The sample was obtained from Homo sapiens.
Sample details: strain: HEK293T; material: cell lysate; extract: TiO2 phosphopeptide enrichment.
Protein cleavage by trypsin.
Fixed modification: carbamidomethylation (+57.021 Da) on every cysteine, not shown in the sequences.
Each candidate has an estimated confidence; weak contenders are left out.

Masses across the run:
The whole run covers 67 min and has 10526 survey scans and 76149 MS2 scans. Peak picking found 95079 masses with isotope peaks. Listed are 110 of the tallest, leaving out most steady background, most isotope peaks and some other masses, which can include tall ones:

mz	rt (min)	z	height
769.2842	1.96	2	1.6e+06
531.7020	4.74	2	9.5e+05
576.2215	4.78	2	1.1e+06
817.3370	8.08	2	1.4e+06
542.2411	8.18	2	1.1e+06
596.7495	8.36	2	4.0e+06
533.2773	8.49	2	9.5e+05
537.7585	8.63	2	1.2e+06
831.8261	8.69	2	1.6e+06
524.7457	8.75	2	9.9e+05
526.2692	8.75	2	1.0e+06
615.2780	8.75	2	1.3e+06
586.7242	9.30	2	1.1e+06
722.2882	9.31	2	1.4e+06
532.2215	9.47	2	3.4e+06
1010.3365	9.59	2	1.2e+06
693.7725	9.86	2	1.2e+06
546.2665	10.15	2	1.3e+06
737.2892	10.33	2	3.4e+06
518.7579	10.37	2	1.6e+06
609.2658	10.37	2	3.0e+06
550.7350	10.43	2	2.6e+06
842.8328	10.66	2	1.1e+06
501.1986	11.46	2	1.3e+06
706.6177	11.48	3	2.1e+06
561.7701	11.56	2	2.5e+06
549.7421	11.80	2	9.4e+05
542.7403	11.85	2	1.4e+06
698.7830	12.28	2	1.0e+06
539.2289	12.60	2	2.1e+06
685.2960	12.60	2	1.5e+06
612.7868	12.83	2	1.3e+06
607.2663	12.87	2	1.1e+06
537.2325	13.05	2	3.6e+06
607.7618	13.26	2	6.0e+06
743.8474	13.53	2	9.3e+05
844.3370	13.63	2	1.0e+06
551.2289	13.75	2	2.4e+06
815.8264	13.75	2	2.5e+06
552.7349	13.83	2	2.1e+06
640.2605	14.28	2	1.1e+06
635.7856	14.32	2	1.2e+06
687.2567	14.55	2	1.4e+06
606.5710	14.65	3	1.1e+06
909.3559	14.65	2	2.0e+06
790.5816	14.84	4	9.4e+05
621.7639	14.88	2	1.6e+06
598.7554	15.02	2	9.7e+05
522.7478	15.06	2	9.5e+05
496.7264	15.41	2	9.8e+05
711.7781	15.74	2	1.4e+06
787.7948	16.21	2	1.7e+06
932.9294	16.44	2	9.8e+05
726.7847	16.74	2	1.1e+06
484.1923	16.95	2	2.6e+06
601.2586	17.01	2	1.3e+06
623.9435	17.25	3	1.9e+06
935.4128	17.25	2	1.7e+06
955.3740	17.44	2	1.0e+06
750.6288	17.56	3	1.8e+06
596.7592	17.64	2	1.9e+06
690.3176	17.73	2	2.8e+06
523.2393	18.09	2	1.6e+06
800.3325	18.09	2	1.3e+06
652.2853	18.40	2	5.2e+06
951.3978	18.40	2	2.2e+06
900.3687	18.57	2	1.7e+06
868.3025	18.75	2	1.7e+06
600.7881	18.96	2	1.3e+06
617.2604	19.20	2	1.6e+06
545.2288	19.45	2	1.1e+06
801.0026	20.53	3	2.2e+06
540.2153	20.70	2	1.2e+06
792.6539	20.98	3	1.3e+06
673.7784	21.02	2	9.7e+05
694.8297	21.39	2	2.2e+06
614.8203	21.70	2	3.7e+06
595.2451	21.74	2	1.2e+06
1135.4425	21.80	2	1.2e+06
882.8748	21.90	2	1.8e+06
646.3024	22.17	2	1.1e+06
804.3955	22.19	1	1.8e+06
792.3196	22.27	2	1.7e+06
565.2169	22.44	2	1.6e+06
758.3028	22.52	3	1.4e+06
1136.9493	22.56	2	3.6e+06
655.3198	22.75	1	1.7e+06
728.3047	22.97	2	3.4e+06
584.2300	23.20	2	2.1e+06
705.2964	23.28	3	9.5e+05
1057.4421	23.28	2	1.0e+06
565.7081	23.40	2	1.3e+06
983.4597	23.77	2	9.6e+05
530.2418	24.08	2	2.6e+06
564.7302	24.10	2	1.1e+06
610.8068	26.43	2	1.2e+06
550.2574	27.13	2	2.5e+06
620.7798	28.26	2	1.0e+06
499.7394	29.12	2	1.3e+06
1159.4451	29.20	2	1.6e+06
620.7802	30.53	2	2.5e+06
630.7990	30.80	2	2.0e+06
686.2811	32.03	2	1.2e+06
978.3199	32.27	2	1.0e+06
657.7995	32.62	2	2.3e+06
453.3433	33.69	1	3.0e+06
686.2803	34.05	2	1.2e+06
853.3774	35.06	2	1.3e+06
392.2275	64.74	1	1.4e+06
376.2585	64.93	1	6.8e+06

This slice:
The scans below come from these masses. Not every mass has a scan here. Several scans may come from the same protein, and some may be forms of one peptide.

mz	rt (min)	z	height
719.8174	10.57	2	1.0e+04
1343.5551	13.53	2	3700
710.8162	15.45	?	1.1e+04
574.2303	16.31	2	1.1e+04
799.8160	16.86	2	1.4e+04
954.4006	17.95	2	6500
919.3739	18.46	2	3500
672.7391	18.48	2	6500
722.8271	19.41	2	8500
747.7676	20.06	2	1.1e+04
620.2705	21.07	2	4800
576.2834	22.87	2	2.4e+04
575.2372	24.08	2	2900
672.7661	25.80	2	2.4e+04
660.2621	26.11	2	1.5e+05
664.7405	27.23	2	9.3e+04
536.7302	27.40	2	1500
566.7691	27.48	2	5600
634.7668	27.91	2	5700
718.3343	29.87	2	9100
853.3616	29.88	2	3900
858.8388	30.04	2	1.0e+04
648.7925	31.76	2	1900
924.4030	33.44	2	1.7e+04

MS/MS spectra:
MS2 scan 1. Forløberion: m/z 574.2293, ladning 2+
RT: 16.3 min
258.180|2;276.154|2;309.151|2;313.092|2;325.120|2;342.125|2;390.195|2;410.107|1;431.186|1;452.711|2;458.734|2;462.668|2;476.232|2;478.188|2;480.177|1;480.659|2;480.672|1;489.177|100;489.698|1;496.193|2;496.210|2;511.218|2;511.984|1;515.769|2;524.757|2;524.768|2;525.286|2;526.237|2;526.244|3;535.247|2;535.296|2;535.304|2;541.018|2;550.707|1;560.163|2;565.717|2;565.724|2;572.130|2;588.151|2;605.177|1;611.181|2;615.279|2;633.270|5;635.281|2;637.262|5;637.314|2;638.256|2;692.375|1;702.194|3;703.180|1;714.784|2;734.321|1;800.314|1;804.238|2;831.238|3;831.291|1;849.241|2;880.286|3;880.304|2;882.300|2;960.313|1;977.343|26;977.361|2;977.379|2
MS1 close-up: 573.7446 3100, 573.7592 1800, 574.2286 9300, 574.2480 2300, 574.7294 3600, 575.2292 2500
Leading candidate: GLPY(+79.97)SCNEK (confidence 0.99)
Source protein: G-rich sequence factor 1 (GRSF1, Q12849)
Annotated peaks: 276.154: y(2) | 390.195: y(3) | 480.177: y(7)-H2O²⁺ | 480.659: y(7)-NH3²⁺ | 489.177: y(7)²⁺ | 565.717: precursor-NH3²⁺ | 588.151: PY(+79.97)SC internal | 637.262: y(5) | 702.194: PY(+79.97)SCN internal | 831.238: PY(+79.97)SCNE internal | 880.286: y(6) | 960.313: y(7)-NH3 | 977.343: y(7)

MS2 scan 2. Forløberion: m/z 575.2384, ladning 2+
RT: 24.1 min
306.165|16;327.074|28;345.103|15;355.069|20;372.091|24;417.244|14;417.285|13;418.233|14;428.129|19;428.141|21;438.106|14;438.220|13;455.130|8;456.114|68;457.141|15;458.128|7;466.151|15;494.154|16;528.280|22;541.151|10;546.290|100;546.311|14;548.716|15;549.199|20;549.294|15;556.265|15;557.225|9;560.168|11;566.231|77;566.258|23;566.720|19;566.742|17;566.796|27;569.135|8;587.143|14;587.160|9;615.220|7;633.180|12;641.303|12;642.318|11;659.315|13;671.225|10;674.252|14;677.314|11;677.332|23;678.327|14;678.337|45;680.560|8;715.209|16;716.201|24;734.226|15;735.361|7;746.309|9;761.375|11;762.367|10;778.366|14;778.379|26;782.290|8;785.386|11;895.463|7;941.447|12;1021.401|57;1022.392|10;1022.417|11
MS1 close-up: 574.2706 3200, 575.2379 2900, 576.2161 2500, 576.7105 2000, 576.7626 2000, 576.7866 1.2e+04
Leading candidate: QY(+79.97)TMELER (confidence 0.99)
Source protein: UDP-N-acetylglucosamine--peptide N-acetylglucosaminyltransferase 110 kDa subunit (OGT, O15294)
Annotated peaks: 355.069: b(2)-NH3 | 372.091: b(2) | 417.244: y(3) | 455.130: b(3)-H2O | 456.114: b(3)-NH3 | 528.280: y(4)-H2O | 546.290: y(4) | 566.231: precursor-H2O²⁺ | 566.720: precursor-NH3²⁺ | 587.160: b(4)-NH3 | 659.315: y(5)-H2O | 677.332: y(5) | 715.209: b(5)-H2O | 716.201: b(5)-NH3 | 778.379: y(6) | 1021.401: y(7)

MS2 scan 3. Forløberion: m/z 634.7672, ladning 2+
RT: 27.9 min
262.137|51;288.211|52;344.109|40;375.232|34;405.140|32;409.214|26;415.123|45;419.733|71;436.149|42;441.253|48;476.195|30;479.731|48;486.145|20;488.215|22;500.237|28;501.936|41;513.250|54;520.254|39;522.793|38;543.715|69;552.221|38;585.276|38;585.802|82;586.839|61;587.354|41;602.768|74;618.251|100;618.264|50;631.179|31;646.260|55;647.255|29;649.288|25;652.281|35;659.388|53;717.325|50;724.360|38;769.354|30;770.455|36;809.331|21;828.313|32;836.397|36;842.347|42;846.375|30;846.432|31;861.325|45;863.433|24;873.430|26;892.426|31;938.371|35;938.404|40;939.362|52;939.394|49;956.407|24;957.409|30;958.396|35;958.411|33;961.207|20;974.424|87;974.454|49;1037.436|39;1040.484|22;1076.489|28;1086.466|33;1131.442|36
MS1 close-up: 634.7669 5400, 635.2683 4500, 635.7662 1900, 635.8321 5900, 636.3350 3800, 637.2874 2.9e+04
Leading candidate: FM(+15.99)QEVY(+79.97)LDK (confidence 0.99)
Source protein: Guanine nucleotide-binding protein-like 3-like protein (GNL3L, Q9NVN8)
Annotated peaks: 262.137: y(2) | 488.215: b(4)-CH4SO | 552.221: b(4) | 602.768: precursor-CH4SO²⁺ | 618.251: y(4) | 717.325: y(5) | 846.375: y(6) | 956.407: y(7)-H2O | 957.409: y(7)-NH3 | 958.411: y(7)-NH3 isotope | 974.424: y(7)

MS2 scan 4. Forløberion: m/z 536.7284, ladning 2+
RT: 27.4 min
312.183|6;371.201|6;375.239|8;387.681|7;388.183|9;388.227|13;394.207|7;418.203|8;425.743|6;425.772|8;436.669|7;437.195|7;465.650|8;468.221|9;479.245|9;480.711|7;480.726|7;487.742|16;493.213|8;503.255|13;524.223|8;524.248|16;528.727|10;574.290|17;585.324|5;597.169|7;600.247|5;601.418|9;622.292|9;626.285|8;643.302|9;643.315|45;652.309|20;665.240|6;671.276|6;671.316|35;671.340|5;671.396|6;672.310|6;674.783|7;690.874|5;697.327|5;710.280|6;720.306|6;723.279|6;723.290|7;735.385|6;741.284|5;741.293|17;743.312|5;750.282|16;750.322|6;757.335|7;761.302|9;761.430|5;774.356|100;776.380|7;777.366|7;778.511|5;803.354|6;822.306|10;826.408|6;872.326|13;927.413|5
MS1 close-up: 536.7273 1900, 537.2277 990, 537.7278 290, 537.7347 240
Leading candidate: SLMS(+79.97)ADNVR (confidence 0.99)
Source protein: ATP-dependent RNA helicase DHX15 (DHX15, O43143)
Annotated peaks: 371.201: y(3)-NH3 | 387.681: y(7)-H3PO4²⁺ | 388.227: y(3) | 436.669: y(7)²⁺ | 487.742: precursor-H3PO4²⁺ | 493.213: y(8)²⁺ | 503.255: y(4) | 574.290: y(5) | 643.315: y(6)-H3PO4 | 723.279: y(6)-H2O | 741.293: y(6) | 774.356: y(7)-H3PO4 | 872.326: y(7)

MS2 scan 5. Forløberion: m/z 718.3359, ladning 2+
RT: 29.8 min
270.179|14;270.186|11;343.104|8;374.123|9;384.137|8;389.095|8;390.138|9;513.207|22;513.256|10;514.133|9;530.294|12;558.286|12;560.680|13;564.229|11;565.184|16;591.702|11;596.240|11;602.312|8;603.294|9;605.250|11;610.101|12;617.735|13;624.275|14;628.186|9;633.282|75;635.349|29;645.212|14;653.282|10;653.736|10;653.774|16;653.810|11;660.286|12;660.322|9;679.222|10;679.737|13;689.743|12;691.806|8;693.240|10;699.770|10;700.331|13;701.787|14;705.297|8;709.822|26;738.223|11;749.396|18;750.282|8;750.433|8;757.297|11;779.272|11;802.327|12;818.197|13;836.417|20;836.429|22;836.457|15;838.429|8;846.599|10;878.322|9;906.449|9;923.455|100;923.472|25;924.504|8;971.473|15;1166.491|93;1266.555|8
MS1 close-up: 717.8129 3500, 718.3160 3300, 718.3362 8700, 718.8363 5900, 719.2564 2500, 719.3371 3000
Leading candidate: GLVY(+79.97)SSNFQNVK (confidence 0.99)
Source protein: Isoform 2 of 28S rRNA (cytosine-C(5))-methyltransferase (NSUN5, Q96P11-2) (or a close relative)
Annotated peaks: 270.179: b(3) | 343.104: VY(+79.97) internal | 513.207: b(4) | 624.275: y(10)-H2O²⁺ | 633.282: y(10)²⁺ | 635.349: y(5) | 709.822: precursor-NH3²⁺ | 749.396: y(6) | 836.429: y(7) | 906.449: y(8)-NH3 | 923.455: y(8) | 1166.491: y(9)

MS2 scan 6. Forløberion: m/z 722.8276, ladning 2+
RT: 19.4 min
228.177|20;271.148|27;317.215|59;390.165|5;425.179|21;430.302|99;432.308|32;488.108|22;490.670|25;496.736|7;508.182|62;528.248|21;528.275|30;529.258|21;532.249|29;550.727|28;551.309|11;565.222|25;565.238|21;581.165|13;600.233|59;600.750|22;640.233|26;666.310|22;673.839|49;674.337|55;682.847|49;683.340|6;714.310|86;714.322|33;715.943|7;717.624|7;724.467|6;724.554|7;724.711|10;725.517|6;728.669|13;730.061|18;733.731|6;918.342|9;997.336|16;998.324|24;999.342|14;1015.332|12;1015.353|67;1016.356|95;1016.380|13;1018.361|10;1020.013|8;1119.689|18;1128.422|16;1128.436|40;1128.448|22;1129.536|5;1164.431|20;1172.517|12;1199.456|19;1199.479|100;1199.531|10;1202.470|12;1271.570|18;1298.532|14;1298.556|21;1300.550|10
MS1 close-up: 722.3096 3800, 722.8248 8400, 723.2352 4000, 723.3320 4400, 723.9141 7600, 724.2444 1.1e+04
Leading candidate: NRQEY(+79.97)EDIAVK (confidence 0.99)
Source protein: UDP-N-acetylglucosamine--peptide N-acetylglucosaminyltransferase 110 kDa subunit (OGT, O15294)
Annotated peaks: 271.148: b(2) | 317.215: y(3) | 430.302: y(4) | 508.182: b(7)²⁺ | 528.248: b(4) | 600.233: b(9)²⁺ | 673.839: precursor-H3PO4²⁺ | 674.337: precursor-H3PO4²⁺ isotope | 714.310: precursor-NH3²⁺ | 997.336: b(7)-H2O | 998.324: b(7)-NH3 | 1015.353: b(7) | 1128.436: b(8) | 1199.479: b(9) | 1298.532: b(10)

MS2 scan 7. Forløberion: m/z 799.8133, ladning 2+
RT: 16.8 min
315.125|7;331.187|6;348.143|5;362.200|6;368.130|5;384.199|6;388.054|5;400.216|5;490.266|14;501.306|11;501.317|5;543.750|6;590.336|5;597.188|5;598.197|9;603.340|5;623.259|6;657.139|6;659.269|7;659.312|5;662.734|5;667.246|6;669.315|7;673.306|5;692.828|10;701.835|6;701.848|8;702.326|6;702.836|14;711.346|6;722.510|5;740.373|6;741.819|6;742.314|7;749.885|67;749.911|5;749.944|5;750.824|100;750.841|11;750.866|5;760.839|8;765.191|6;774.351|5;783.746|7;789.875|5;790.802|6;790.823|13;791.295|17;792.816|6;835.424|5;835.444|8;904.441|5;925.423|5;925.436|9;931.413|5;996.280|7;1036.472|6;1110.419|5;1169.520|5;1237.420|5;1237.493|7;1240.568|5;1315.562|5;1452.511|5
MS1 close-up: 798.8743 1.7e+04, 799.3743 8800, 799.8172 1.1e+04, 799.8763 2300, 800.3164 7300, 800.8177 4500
Leading candidate: KGT(+79.97)DDS(+79.97)MTLQSQK (confidence 0.90) / KGT(+79.97)DDSMT(+79.97)LQSQK (confidence 0.05)
The peaks do not settle the modification site.
Source protein: Histone deacetylase complex subunit SAP18 (SAP18, O00422)
Annotated peaks for the leading candidate: 362.200: y(3) | 490.266: y(4) | 597.188: b(5) | 603.340: y(5) | 662.734: b(11)²⁺ | 750.824: precursor-H3PO4²⁺ | 790.802: precursor-H2O²⁺ | 791.295: precursor-NH3²⁺ | 835.444: y(7) | 904.441: y(8)-H3PO4 | 996.280: b(8) | 1237.420: b(10) | 1452.511: b(12)

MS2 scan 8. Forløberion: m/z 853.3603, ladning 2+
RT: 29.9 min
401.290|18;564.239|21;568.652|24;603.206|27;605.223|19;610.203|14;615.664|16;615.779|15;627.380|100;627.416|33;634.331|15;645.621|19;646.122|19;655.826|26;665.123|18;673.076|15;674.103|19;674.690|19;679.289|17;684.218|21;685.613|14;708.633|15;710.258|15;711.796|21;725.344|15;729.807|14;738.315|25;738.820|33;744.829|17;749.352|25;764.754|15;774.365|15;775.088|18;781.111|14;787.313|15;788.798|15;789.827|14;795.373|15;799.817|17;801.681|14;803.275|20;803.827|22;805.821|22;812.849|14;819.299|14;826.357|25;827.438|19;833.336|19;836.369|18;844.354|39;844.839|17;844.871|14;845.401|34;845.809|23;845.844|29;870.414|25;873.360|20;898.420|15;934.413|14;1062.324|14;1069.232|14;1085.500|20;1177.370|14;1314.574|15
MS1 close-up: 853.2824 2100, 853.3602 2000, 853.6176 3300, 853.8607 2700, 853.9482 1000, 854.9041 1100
Leading candidate: TEM(+15.99)QDNTY(+79.97)PEILR (confidence 0.90)
Source protein: ATP-dependent RNA helicase DHX15 (DHX15, O43143)
Annotated peaks: 401.290: y(3) | 603.206: b(5)-H2O | 627.380: y(5) | 729.807: y(11)-NH3²⁺ | 738.315: y(11)²⁺ | 738.820: y(11)²⁺ isotope | 844.354: precursor-H2O²⁺ | 844.839: precursor-NH3²⁺ | 870.414: y(6) | 1062.324: b(8)-NH3 | 1085.500: y(8)

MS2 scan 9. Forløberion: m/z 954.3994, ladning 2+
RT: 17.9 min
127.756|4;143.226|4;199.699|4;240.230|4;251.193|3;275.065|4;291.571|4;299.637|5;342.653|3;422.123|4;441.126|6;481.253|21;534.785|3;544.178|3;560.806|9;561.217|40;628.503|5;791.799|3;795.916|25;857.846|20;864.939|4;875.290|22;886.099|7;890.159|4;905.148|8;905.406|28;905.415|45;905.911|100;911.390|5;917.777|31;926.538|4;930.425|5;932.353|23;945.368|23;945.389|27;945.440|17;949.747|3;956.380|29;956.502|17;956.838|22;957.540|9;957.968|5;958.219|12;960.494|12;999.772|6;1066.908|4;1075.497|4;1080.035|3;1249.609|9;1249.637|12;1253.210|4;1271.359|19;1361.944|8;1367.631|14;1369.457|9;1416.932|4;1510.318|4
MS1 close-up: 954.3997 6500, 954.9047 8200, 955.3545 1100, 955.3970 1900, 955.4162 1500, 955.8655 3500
Leading candidate: unidentified

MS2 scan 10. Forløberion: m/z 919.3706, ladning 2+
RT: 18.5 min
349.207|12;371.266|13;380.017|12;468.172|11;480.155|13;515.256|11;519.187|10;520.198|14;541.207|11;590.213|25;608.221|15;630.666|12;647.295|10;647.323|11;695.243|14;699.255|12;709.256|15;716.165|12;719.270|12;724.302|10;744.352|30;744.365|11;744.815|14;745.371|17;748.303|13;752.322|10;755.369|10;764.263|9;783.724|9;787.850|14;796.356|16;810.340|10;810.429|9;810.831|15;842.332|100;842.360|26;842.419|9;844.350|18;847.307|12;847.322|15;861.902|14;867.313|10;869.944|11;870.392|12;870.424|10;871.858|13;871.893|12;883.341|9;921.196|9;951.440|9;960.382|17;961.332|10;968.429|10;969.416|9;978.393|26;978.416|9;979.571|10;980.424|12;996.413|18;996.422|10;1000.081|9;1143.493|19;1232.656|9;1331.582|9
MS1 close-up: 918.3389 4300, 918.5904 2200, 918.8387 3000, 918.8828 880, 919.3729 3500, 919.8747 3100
Leading candidate: MSQCTSSTIPSSS(+79.97)QEK (confidence 0.35) / MSQCTSSTIPSS(+79.97)SQEK (confidence 0.30) / MSQCTSSTIPS(+79.97)SSQEK (confidence 0.25)
The peaks do not settle the modification site.
Source protein: Nuclear receptor coactivator 3 (NCOA3, Q9Y6Q9)
Annotated peaks for the leading candidate: 590.213: b(5)-H2O | 608.221: b(5) | 647.295: y(6)-H3PO4 | 695.243: b(6) | 744.352: y(7)-H3PO4 | 764.263: b(7)-H2O | 810.340: y(14)²⁺ | 842.332: y(7) | 870.392: precursor-H3PO4²⁺ | 883.341: b(8) | 978.393: b(9)-H2O | 996.413: b(9) | 1143.493: y(10) | 1331.582: y(12)

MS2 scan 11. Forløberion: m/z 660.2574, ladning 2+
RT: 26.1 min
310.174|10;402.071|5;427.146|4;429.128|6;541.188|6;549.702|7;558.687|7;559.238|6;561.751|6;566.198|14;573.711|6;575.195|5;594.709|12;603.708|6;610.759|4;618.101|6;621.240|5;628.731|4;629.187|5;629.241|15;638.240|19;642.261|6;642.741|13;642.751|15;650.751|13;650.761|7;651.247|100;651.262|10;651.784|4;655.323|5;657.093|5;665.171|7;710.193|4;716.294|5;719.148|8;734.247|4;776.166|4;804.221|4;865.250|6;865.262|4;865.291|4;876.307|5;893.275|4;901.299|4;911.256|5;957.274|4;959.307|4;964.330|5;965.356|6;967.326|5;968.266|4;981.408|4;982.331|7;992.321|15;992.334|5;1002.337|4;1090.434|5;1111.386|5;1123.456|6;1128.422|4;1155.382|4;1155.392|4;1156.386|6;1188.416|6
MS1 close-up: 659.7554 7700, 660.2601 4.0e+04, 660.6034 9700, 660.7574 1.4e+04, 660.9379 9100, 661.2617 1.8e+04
Leading candidate: LGEGSY(+79.97)GS(+79.97)VYK (confidence 0.50) / LGEGS(+79.97)Y(+79.97)GSVYK (confidence 0.25) / LGEGSY(+79.97)GSVY(+79.97)K (confidence 0.05) / LGEGS(+79.97)YGS(+79.97)VYK (confidence 0.05)
The peaks do not settle the modification site.
Source protein: Serine/threonine-protein kinase 4 (STK4, Q13043)
Annotated peaks for the leading candidate: 310.174: y(2) | 566.198: y(9)-H2O²⁺ | 575.195: y(9)²⁺ | 594.709: y(10)-H2O²⁺ | 603.708: y(10)²⁺ | 651.247: precursor-H2O²⁺ | 876.307: y(6) | 911.256: b(8) | 992.321: b(9)-H2O | 1002.337: y(8)-H2O | 1155.382: b(10)-H2O | 1156.386: b(10)-H2O isotope | 1188.416: y(10)-H2O

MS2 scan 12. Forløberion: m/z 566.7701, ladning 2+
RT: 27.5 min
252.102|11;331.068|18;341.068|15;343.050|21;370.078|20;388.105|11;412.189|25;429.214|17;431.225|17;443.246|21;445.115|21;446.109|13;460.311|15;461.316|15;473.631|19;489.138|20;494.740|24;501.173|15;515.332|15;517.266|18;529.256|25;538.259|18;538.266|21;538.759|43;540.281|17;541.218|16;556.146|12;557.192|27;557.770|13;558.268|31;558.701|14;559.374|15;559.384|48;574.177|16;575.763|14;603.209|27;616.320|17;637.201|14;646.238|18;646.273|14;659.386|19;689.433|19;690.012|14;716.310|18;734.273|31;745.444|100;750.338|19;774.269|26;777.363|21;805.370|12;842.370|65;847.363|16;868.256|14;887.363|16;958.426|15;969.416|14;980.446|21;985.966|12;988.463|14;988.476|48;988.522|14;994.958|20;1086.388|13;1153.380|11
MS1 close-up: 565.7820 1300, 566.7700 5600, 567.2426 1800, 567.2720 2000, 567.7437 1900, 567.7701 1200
Leading candidate: GSY(+79.97)GEVTLVK (confidence 0.99)
Source protein: Serine/threonine-protein kinase Nek4 (NEK4, P51957)
Annotated peaks: 370.078: b(3)-H2O | 445.115: b(4) | 460.311: y(4) | 494.740: y(8)²⁺ | 529.256: y(9)-H2O²⁺ | 538.259: y(9)²⁺ | 556.146: b(5)-H2O | 557.770: precursor-H2O²⁺ | 559.384: y(5) | 745.444: y(7) | 774.269: b(7) | 887.363: b(8) | 988.476: y(8)

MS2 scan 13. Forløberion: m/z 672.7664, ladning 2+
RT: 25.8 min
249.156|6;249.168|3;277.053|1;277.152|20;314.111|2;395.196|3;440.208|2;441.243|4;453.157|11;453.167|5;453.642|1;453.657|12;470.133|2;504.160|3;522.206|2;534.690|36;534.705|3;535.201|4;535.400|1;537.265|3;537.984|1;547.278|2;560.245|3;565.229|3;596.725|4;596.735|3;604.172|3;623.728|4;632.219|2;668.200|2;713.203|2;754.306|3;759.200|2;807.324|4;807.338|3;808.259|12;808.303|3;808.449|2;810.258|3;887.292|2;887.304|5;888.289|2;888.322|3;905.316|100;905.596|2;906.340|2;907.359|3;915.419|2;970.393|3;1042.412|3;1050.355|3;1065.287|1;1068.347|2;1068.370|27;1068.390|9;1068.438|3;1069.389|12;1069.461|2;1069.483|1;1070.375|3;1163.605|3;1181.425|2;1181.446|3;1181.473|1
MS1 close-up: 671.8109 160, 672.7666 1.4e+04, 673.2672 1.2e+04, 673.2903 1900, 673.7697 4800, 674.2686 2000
Leading candidate: YLYPY(+79.97)ECEK (confidence 0.99)
Source protein: AT-rich interactive domain-containing protein 3A (ARID3A, Q99856)
Annotated peaks: 249.156: a(2) | 277.152: b(2) | 453.157: y(6)²⁺ | 453.657: y(6)²⁺ isotope | 470.133: PY(+79.97)E internal | 534.690: y(7)²⁺ | 537.265: b(4) | 565.229: y(4) | 759.200: PY(+79.97)ECE internal | 808.259: y(5) | 887.304: y(6)-H2O | 888.289: y(6)-NH3 | 905.316: y(6) | 1050.355: y(7)-H2O | 1068.370: y(7) | 1069.389: b(7) | 1181.446: y(8)

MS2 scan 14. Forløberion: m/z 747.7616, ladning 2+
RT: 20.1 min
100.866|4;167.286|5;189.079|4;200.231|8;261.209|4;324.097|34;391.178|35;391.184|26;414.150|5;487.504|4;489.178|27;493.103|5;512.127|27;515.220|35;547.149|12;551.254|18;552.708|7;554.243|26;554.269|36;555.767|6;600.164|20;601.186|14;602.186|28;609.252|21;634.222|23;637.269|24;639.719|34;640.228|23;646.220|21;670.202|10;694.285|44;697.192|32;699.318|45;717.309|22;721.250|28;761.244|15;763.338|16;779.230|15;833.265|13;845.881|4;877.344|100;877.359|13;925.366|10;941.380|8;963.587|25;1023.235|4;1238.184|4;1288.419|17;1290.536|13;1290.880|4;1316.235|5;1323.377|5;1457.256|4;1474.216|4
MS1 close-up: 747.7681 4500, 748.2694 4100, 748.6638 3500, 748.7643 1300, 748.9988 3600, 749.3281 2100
Leading candidate: ESSY(+79.97)ACYYDEK (confidence 0.90) / ESS(+79.97)YACYYDEK (confidence 0.05)
The peaks do not settle the modification site.
Source protein: Legumain (LGMN, Q99538)
Annotated peaks for the leading candidate: 391.184: y(3) | 547.149: b(4) | 554.243: y(4) | 600.164: b(5)-H2O | 639.719: y(9)²⁺ | 717.309: y(5) | 877.344: y(6)

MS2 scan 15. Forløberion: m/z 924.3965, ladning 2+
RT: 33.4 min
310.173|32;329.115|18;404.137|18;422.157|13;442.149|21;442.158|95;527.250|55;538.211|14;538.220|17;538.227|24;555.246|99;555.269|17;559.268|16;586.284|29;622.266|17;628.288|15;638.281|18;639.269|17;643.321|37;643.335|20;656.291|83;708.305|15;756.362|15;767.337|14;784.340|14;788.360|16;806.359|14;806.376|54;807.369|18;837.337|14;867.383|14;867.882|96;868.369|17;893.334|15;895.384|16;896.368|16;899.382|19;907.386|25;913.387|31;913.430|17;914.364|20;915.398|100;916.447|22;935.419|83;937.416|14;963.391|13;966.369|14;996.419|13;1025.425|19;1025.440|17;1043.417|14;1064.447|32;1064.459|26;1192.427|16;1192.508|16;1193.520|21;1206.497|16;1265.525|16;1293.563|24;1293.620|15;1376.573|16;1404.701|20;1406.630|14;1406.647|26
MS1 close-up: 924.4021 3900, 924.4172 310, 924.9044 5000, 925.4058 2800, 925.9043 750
Leading candidate: NPDDITQEEYGEFYK (confidence 0.90)
Source protein: Heat shock protein HSP 90-beta (HSP90AB1, P08238)
Annotated peaks: 310.173: y(2) | 422.157: EEY internal | 442.158: b(4) | 527.250: a(5) | 538.211: b(5)-NH3 | 555.246: b(5) | 586.284: y(4) | 638.281: b(6)-H2O | 639.269: b(6)-NH3 | 643.321: y(5) | 656.291: b(6) | 784.340: b(7) | 788.360: y(6)-H2O | 806.376: y(6) | 867.383: y(14)²⁺ | 895.384: b(8)-H2O | 896.368: b(8)-NH3 | 913.387: b(8) | 915.398: precursor-H2O²⁺ | 935.419: y(7) | 1025.425: b(9)-NH3 | 1064.459: y(8) | 1192.508: y(9) | 1193.520: y(9) isotope | 1293.563: y(10) | 1406.647: y(11)

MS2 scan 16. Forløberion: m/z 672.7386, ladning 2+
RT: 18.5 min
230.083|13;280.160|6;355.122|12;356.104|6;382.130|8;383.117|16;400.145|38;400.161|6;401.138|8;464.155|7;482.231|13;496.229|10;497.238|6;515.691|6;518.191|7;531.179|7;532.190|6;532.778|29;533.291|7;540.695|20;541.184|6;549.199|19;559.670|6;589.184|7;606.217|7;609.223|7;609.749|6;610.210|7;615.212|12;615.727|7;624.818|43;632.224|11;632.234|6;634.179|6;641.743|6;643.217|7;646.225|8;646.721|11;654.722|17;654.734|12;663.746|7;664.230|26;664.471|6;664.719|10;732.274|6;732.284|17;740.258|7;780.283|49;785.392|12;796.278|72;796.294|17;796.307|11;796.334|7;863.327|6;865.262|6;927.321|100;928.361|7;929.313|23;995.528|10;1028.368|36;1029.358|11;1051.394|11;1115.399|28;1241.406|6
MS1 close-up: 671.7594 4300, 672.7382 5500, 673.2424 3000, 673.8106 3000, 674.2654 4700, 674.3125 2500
Leading candidate: DNSTMGY(+79.97)M(+15.99)MAK (confidence 0.50) / DNSTMGY(+79.97)MM(+15.99)AK (confidence 0.45)
The peaks do not settle the modification site.
Source protein: Heat shock protein HSP 90-beta (HSP90AB1, P08238) (or a close relative)
Annotated peaks for the leading candidate: 400.145: b(4)-H2O | 496.229: y(4) | 549.199: b(5) | 606.217: b(6) | 664.230: precursor-NH3²⁺ | 732.284: y(6)-CH4SO | 796.278: y(6) | 927.321: y(7) | 1028.368: y(8) | 1051.394: y(9)-CH4SO | 1115.399: y(9)

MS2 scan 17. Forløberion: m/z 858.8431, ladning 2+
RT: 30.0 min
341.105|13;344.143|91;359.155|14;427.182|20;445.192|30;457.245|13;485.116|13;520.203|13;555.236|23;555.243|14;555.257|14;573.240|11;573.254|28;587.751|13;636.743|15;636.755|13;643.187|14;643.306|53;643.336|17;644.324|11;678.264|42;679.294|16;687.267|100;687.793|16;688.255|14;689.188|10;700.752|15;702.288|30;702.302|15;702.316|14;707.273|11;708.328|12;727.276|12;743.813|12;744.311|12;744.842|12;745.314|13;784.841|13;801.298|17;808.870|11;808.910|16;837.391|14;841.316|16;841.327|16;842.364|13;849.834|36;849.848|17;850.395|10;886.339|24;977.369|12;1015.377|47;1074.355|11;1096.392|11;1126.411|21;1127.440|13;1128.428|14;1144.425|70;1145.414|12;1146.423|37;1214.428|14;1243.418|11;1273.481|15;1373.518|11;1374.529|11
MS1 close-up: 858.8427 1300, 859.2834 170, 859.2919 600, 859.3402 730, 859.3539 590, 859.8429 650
Leading candidate: DDITQEEY(+79.97)GEFYK (confidence 0.99)
Source protein: Heat shock protein HSP 90-beta (HSP90AB1, P08238)
Annotated peaks: 344.143: b(3) | 359.155: TQE internal | 427.182: b(4)-H2O | 445.192: b(4) | 457.245: y(3) | 555.243: b(5)-H2O | 573.254: b(5) | 636.743: y(9)²⁺ | 643.306: y(5) | 678.264: y(10)-H2O²⁺ | 687.267: y(10)²⁺ | 702.288: b(6) | 743.813: y(11)²⁺ | 744.311: y(11)²⁺ isotope | 849.834: precursor-H2O²⁺ | 886.339: y(6) | 1015.377: y(7) | 1074.355: b(8) | 1126.411: y(8)-H2O | 1144.425: y(8) | 1243.418: b(10)-NH3 | 1373.518: y(10) | 1374.529: y(10) isotope

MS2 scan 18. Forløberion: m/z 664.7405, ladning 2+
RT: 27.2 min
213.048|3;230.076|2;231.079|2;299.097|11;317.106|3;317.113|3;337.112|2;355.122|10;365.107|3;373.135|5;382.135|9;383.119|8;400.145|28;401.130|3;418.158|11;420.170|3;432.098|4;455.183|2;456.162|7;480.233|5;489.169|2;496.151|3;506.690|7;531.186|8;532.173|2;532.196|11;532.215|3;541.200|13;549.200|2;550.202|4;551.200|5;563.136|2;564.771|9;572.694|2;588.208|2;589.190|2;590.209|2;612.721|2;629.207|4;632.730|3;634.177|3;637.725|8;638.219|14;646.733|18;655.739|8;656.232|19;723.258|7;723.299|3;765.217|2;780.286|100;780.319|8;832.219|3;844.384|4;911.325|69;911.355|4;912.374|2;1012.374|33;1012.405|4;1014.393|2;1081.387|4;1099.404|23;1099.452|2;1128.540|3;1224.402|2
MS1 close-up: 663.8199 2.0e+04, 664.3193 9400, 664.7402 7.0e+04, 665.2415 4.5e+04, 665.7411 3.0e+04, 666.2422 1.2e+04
Leading candidate: DNSTMGY(+79.97)MMAK (confidence 0.99)
Source protein: Heat shock protein HSP 90-beta (HSP90AB1, P08238) (or a close relative)
Annotated peaks: 213.048: b(2)-NH3 | 230.076: b(2) | 299.097: b(3)-H2O | 317.106: b(3) | 382.135: y(6)-NH3²⁺ | 400.145: b(4)-H2O | 401.130: b(4)-NH3 | 418.158: b(4) | 432.098: MGY(+79.97) internal | 456.162: y(7)²⁺ | 480.233: y(4) | 506.690: y(8)²⁺ | 531.186: b(5)-H2O | 532.173: b(5)-NH3 | 541.200: y(9)-H2O²⁺ | 549.200: b(5) | 550.202: y(9)²⁺ | 588.208: b(6)-H2O | 589.190: b(6)-NH3 | 655.739: precursor-H2O²⁺ | 656.232: precursor-NH3²⁺ | 723.258: y(5) | 780.286: y(6) | 832.219: b(7)-NH3 | 911.325: y(7) | 1012.374: y(8) | 1081.387: y(9)-H2O | 1099.404: y(9)

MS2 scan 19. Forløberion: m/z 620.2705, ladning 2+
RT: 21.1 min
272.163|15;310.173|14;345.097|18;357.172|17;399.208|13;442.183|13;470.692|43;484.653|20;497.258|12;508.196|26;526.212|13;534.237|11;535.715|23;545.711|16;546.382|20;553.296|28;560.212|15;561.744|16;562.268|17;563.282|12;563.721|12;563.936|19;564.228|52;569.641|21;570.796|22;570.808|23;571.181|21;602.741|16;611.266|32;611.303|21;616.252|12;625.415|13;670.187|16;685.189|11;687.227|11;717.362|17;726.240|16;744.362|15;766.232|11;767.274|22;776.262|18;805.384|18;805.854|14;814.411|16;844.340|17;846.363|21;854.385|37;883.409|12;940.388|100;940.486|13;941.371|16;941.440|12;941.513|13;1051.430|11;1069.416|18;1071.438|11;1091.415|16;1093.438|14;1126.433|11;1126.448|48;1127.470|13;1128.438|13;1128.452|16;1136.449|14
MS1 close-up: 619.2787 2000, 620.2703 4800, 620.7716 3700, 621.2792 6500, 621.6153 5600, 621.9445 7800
Leading candidate: LGEGSY(+79.97)GSVYK (confidence 0.98)
Source protein: Serine/threonine-protein kinase 4 (STK4, Q13043)
Annotated peaks: 272.163: a(3) | 310.173: y(2) | 357.172: b(4) | 442.183: y(7)²⁺ | 470.692: y(8)²⁺ | 526.212: y(9)-H2O²⁺ | 553.296: y(5) | 563.721: y(10)²⁺ | 611.266: precursor-H2O²⁺ | 687.227: b(6) | 726.240: b(7)-H2O | 940.388: y(8) | 1051.430: y(9)-H2O | 1069.416: y(9) | 1093.438: b(10) | 1126.448: y(10)

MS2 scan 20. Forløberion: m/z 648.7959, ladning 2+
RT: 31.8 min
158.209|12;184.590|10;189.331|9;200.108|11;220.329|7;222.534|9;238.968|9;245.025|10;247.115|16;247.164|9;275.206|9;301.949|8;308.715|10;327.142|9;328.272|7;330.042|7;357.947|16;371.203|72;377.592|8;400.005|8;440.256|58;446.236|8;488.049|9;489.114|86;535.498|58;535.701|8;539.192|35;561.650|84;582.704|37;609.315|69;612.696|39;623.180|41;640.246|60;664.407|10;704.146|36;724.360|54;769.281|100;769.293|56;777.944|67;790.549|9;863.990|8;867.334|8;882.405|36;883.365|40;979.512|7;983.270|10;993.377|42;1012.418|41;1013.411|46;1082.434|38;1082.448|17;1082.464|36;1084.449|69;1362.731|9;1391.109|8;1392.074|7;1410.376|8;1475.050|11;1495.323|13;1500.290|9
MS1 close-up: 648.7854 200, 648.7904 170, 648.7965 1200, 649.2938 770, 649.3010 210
Leading candidate: no peptide assigned

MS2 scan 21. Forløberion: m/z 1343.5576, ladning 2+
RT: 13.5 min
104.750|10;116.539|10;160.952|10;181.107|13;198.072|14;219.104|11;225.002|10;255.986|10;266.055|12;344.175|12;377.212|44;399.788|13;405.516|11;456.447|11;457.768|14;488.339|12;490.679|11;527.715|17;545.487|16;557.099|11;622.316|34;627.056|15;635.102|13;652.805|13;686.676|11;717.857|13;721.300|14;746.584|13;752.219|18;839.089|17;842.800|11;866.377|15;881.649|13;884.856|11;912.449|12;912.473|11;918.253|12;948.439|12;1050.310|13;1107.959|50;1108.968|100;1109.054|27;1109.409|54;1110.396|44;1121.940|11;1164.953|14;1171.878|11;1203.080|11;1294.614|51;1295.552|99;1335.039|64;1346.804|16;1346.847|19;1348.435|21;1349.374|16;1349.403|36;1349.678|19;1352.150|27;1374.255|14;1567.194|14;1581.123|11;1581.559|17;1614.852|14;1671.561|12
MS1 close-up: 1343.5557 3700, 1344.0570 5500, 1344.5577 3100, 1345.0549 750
Leading candidate: ASPSENNAGGGSPSSGSGGNPT(+79.97)NTSGTTR (confidence 0.30) / ASPSENNAGGGSPSSGS(+79.97)GGNPTNTSGTTR (confidence 0.10) / something else (confidence 0.60)
The peaks do not settle the modification site.
Source protein: SNF-related serine/threonine-protein kinase (SNRK, Q9NRH2), if the peptide is right
Annotated peaks for the leading candidate: 377.212: y(3) | 622.316: y(6) | 1107.959: y(24)²⁺ | 1335.039: precursor-NH3²⁺

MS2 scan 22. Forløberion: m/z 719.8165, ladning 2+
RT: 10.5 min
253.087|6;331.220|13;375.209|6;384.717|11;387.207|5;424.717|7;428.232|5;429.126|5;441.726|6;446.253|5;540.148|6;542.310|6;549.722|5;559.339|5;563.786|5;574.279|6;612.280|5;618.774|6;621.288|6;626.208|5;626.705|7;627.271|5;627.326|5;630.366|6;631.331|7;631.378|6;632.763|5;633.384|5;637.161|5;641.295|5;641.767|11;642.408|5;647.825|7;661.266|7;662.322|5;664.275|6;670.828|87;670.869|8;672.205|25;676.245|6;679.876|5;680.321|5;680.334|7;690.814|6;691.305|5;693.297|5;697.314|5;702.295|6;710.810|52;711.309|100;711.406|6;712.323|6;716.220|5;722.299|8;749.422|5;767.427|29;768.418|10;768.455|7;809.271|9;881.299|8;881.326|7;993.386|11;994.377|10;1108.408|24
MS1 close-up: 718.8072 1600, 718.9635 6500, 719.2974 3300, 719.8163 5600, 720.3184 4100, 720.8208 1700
Leading candidate: GQY(+79.97)QDHAIDRR (confidence 0.99)
Source protein: Scaffold attachment factor B2 (SAFB2, Q14151)
Annotated peaks: 331.220: y(2) | 375.209: y(6)-H2O²⁺ | 428.232: y(3)-H2O | 441.726: y(7)²⁺ | 446.253: y(3) | 540.148: b(4)-NH3 | 542.310: y(4)-NH3 | 559.339: y(4) | 627.271: y(9)²⁺ | 630.366: y(5) | 632.763: b(10)²⁺ | 670.828: precursor-H3PO4²⁺ | 672.205: b(5) | 691.305: y(10)²⁺ | 710.810: precursor-H2O²⁺ | 711.309: precursor-NH3²⁺ | 749.422: y(6)-H2O | 767.427: y(6) | 809.271: b(6) | 993.386: b(8) | 1108.408: b(9)

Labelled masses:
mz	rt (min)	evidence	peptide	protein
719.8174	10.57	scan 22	GQY(+79.97)QDHAIDRR	SAFB2
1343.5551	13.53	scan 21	ASPSENNAGGGSPSSGSGGNPT(+79.97)NTSGTTR (only a guess)	SNRK, if the peptide is right
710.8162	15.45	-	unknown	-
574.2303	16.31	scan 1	GLPY(+79.97)SCNEK	GRSF1
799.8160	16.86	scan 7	KGT(+79.97)DDS(+79.97)MTLQSQK (site uncertain)	SAP18
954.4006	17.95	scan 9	unknown	-
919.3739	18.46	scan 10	MSQCTSSTIPSSS(+79.97)QEK (site uncertain)	NCOA3
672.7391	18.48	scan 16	DNSTMGY(+79.97)M(+15.99)MAK (site uncertain)	HSP90AB1 (or a close relative)
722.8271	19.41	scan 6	NRQEY(+79.97)EDIAVK	OGT
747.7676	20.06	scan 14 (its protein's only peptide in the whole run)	ESSY(+79.97)ACYYDEK (site uncertain)	LGMN (rests on one peptide)
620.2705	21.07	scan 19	LGEGSY(+79.97)GSVYK	STK4
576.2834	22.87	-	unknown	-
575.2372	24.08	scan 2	QY(+79.97)TMELER	OGT
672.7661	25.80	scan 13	YLYPY(+79.97)ECEK	ARID3A
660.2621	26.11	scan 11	LGEGSY(+79.97)GS(+79.97)VYK (site uncertain)	STK4
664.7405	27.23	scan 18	DNSTMGY(+79.97)MMAK	HSP90AB1 (or a close relative)
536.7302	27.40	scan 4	SLMS(+79.97)ADNVR	DHX15
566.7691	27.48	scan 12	GSY(+79.97)GEVTLVK	NEK4
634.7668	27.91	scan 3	FM(+15.99)QEVY(+79.97)LDK	GNL3L
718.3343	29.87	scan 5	GLVY(+79.97)SSNFQNVK	NSUN5 (or a close relative)
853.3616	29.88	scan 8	TEM(+15.99)QDNTY(+79.97)PEILR	DHX15
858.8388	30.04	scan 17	DDITQEEY(+79.97)GEFYK	HSP90AB1
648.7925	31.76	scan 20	unknown	-
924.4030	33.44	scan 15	NPDDITQEEYGEFYK	HSP90AB1

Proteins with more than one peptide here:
- Scans 2 and 6: 2 peptides of UDP-N-acetylglucosamine--peptide N-acetylglucosaminyltransferase 110 kDa subunit (OGT, O15294). These scans cover residues 972-982 and 1011-1018 of its 1046 residues.
- Scans 4 and 8: 2 peptides of ATP-dependent RNA helicase DHX15 (DHX15, O43143). These scans cover residues 492-504 and 653-661 of its 795 residues.
- Scans 15, 16, 17 and 18: 3 peptides of Heat shock protein HSP 90-beta (HSP90AB1, P08238). These scans cover residues 292-306 and 613-623 of its 724 residues. 1 of the peptides could also come from a close relative.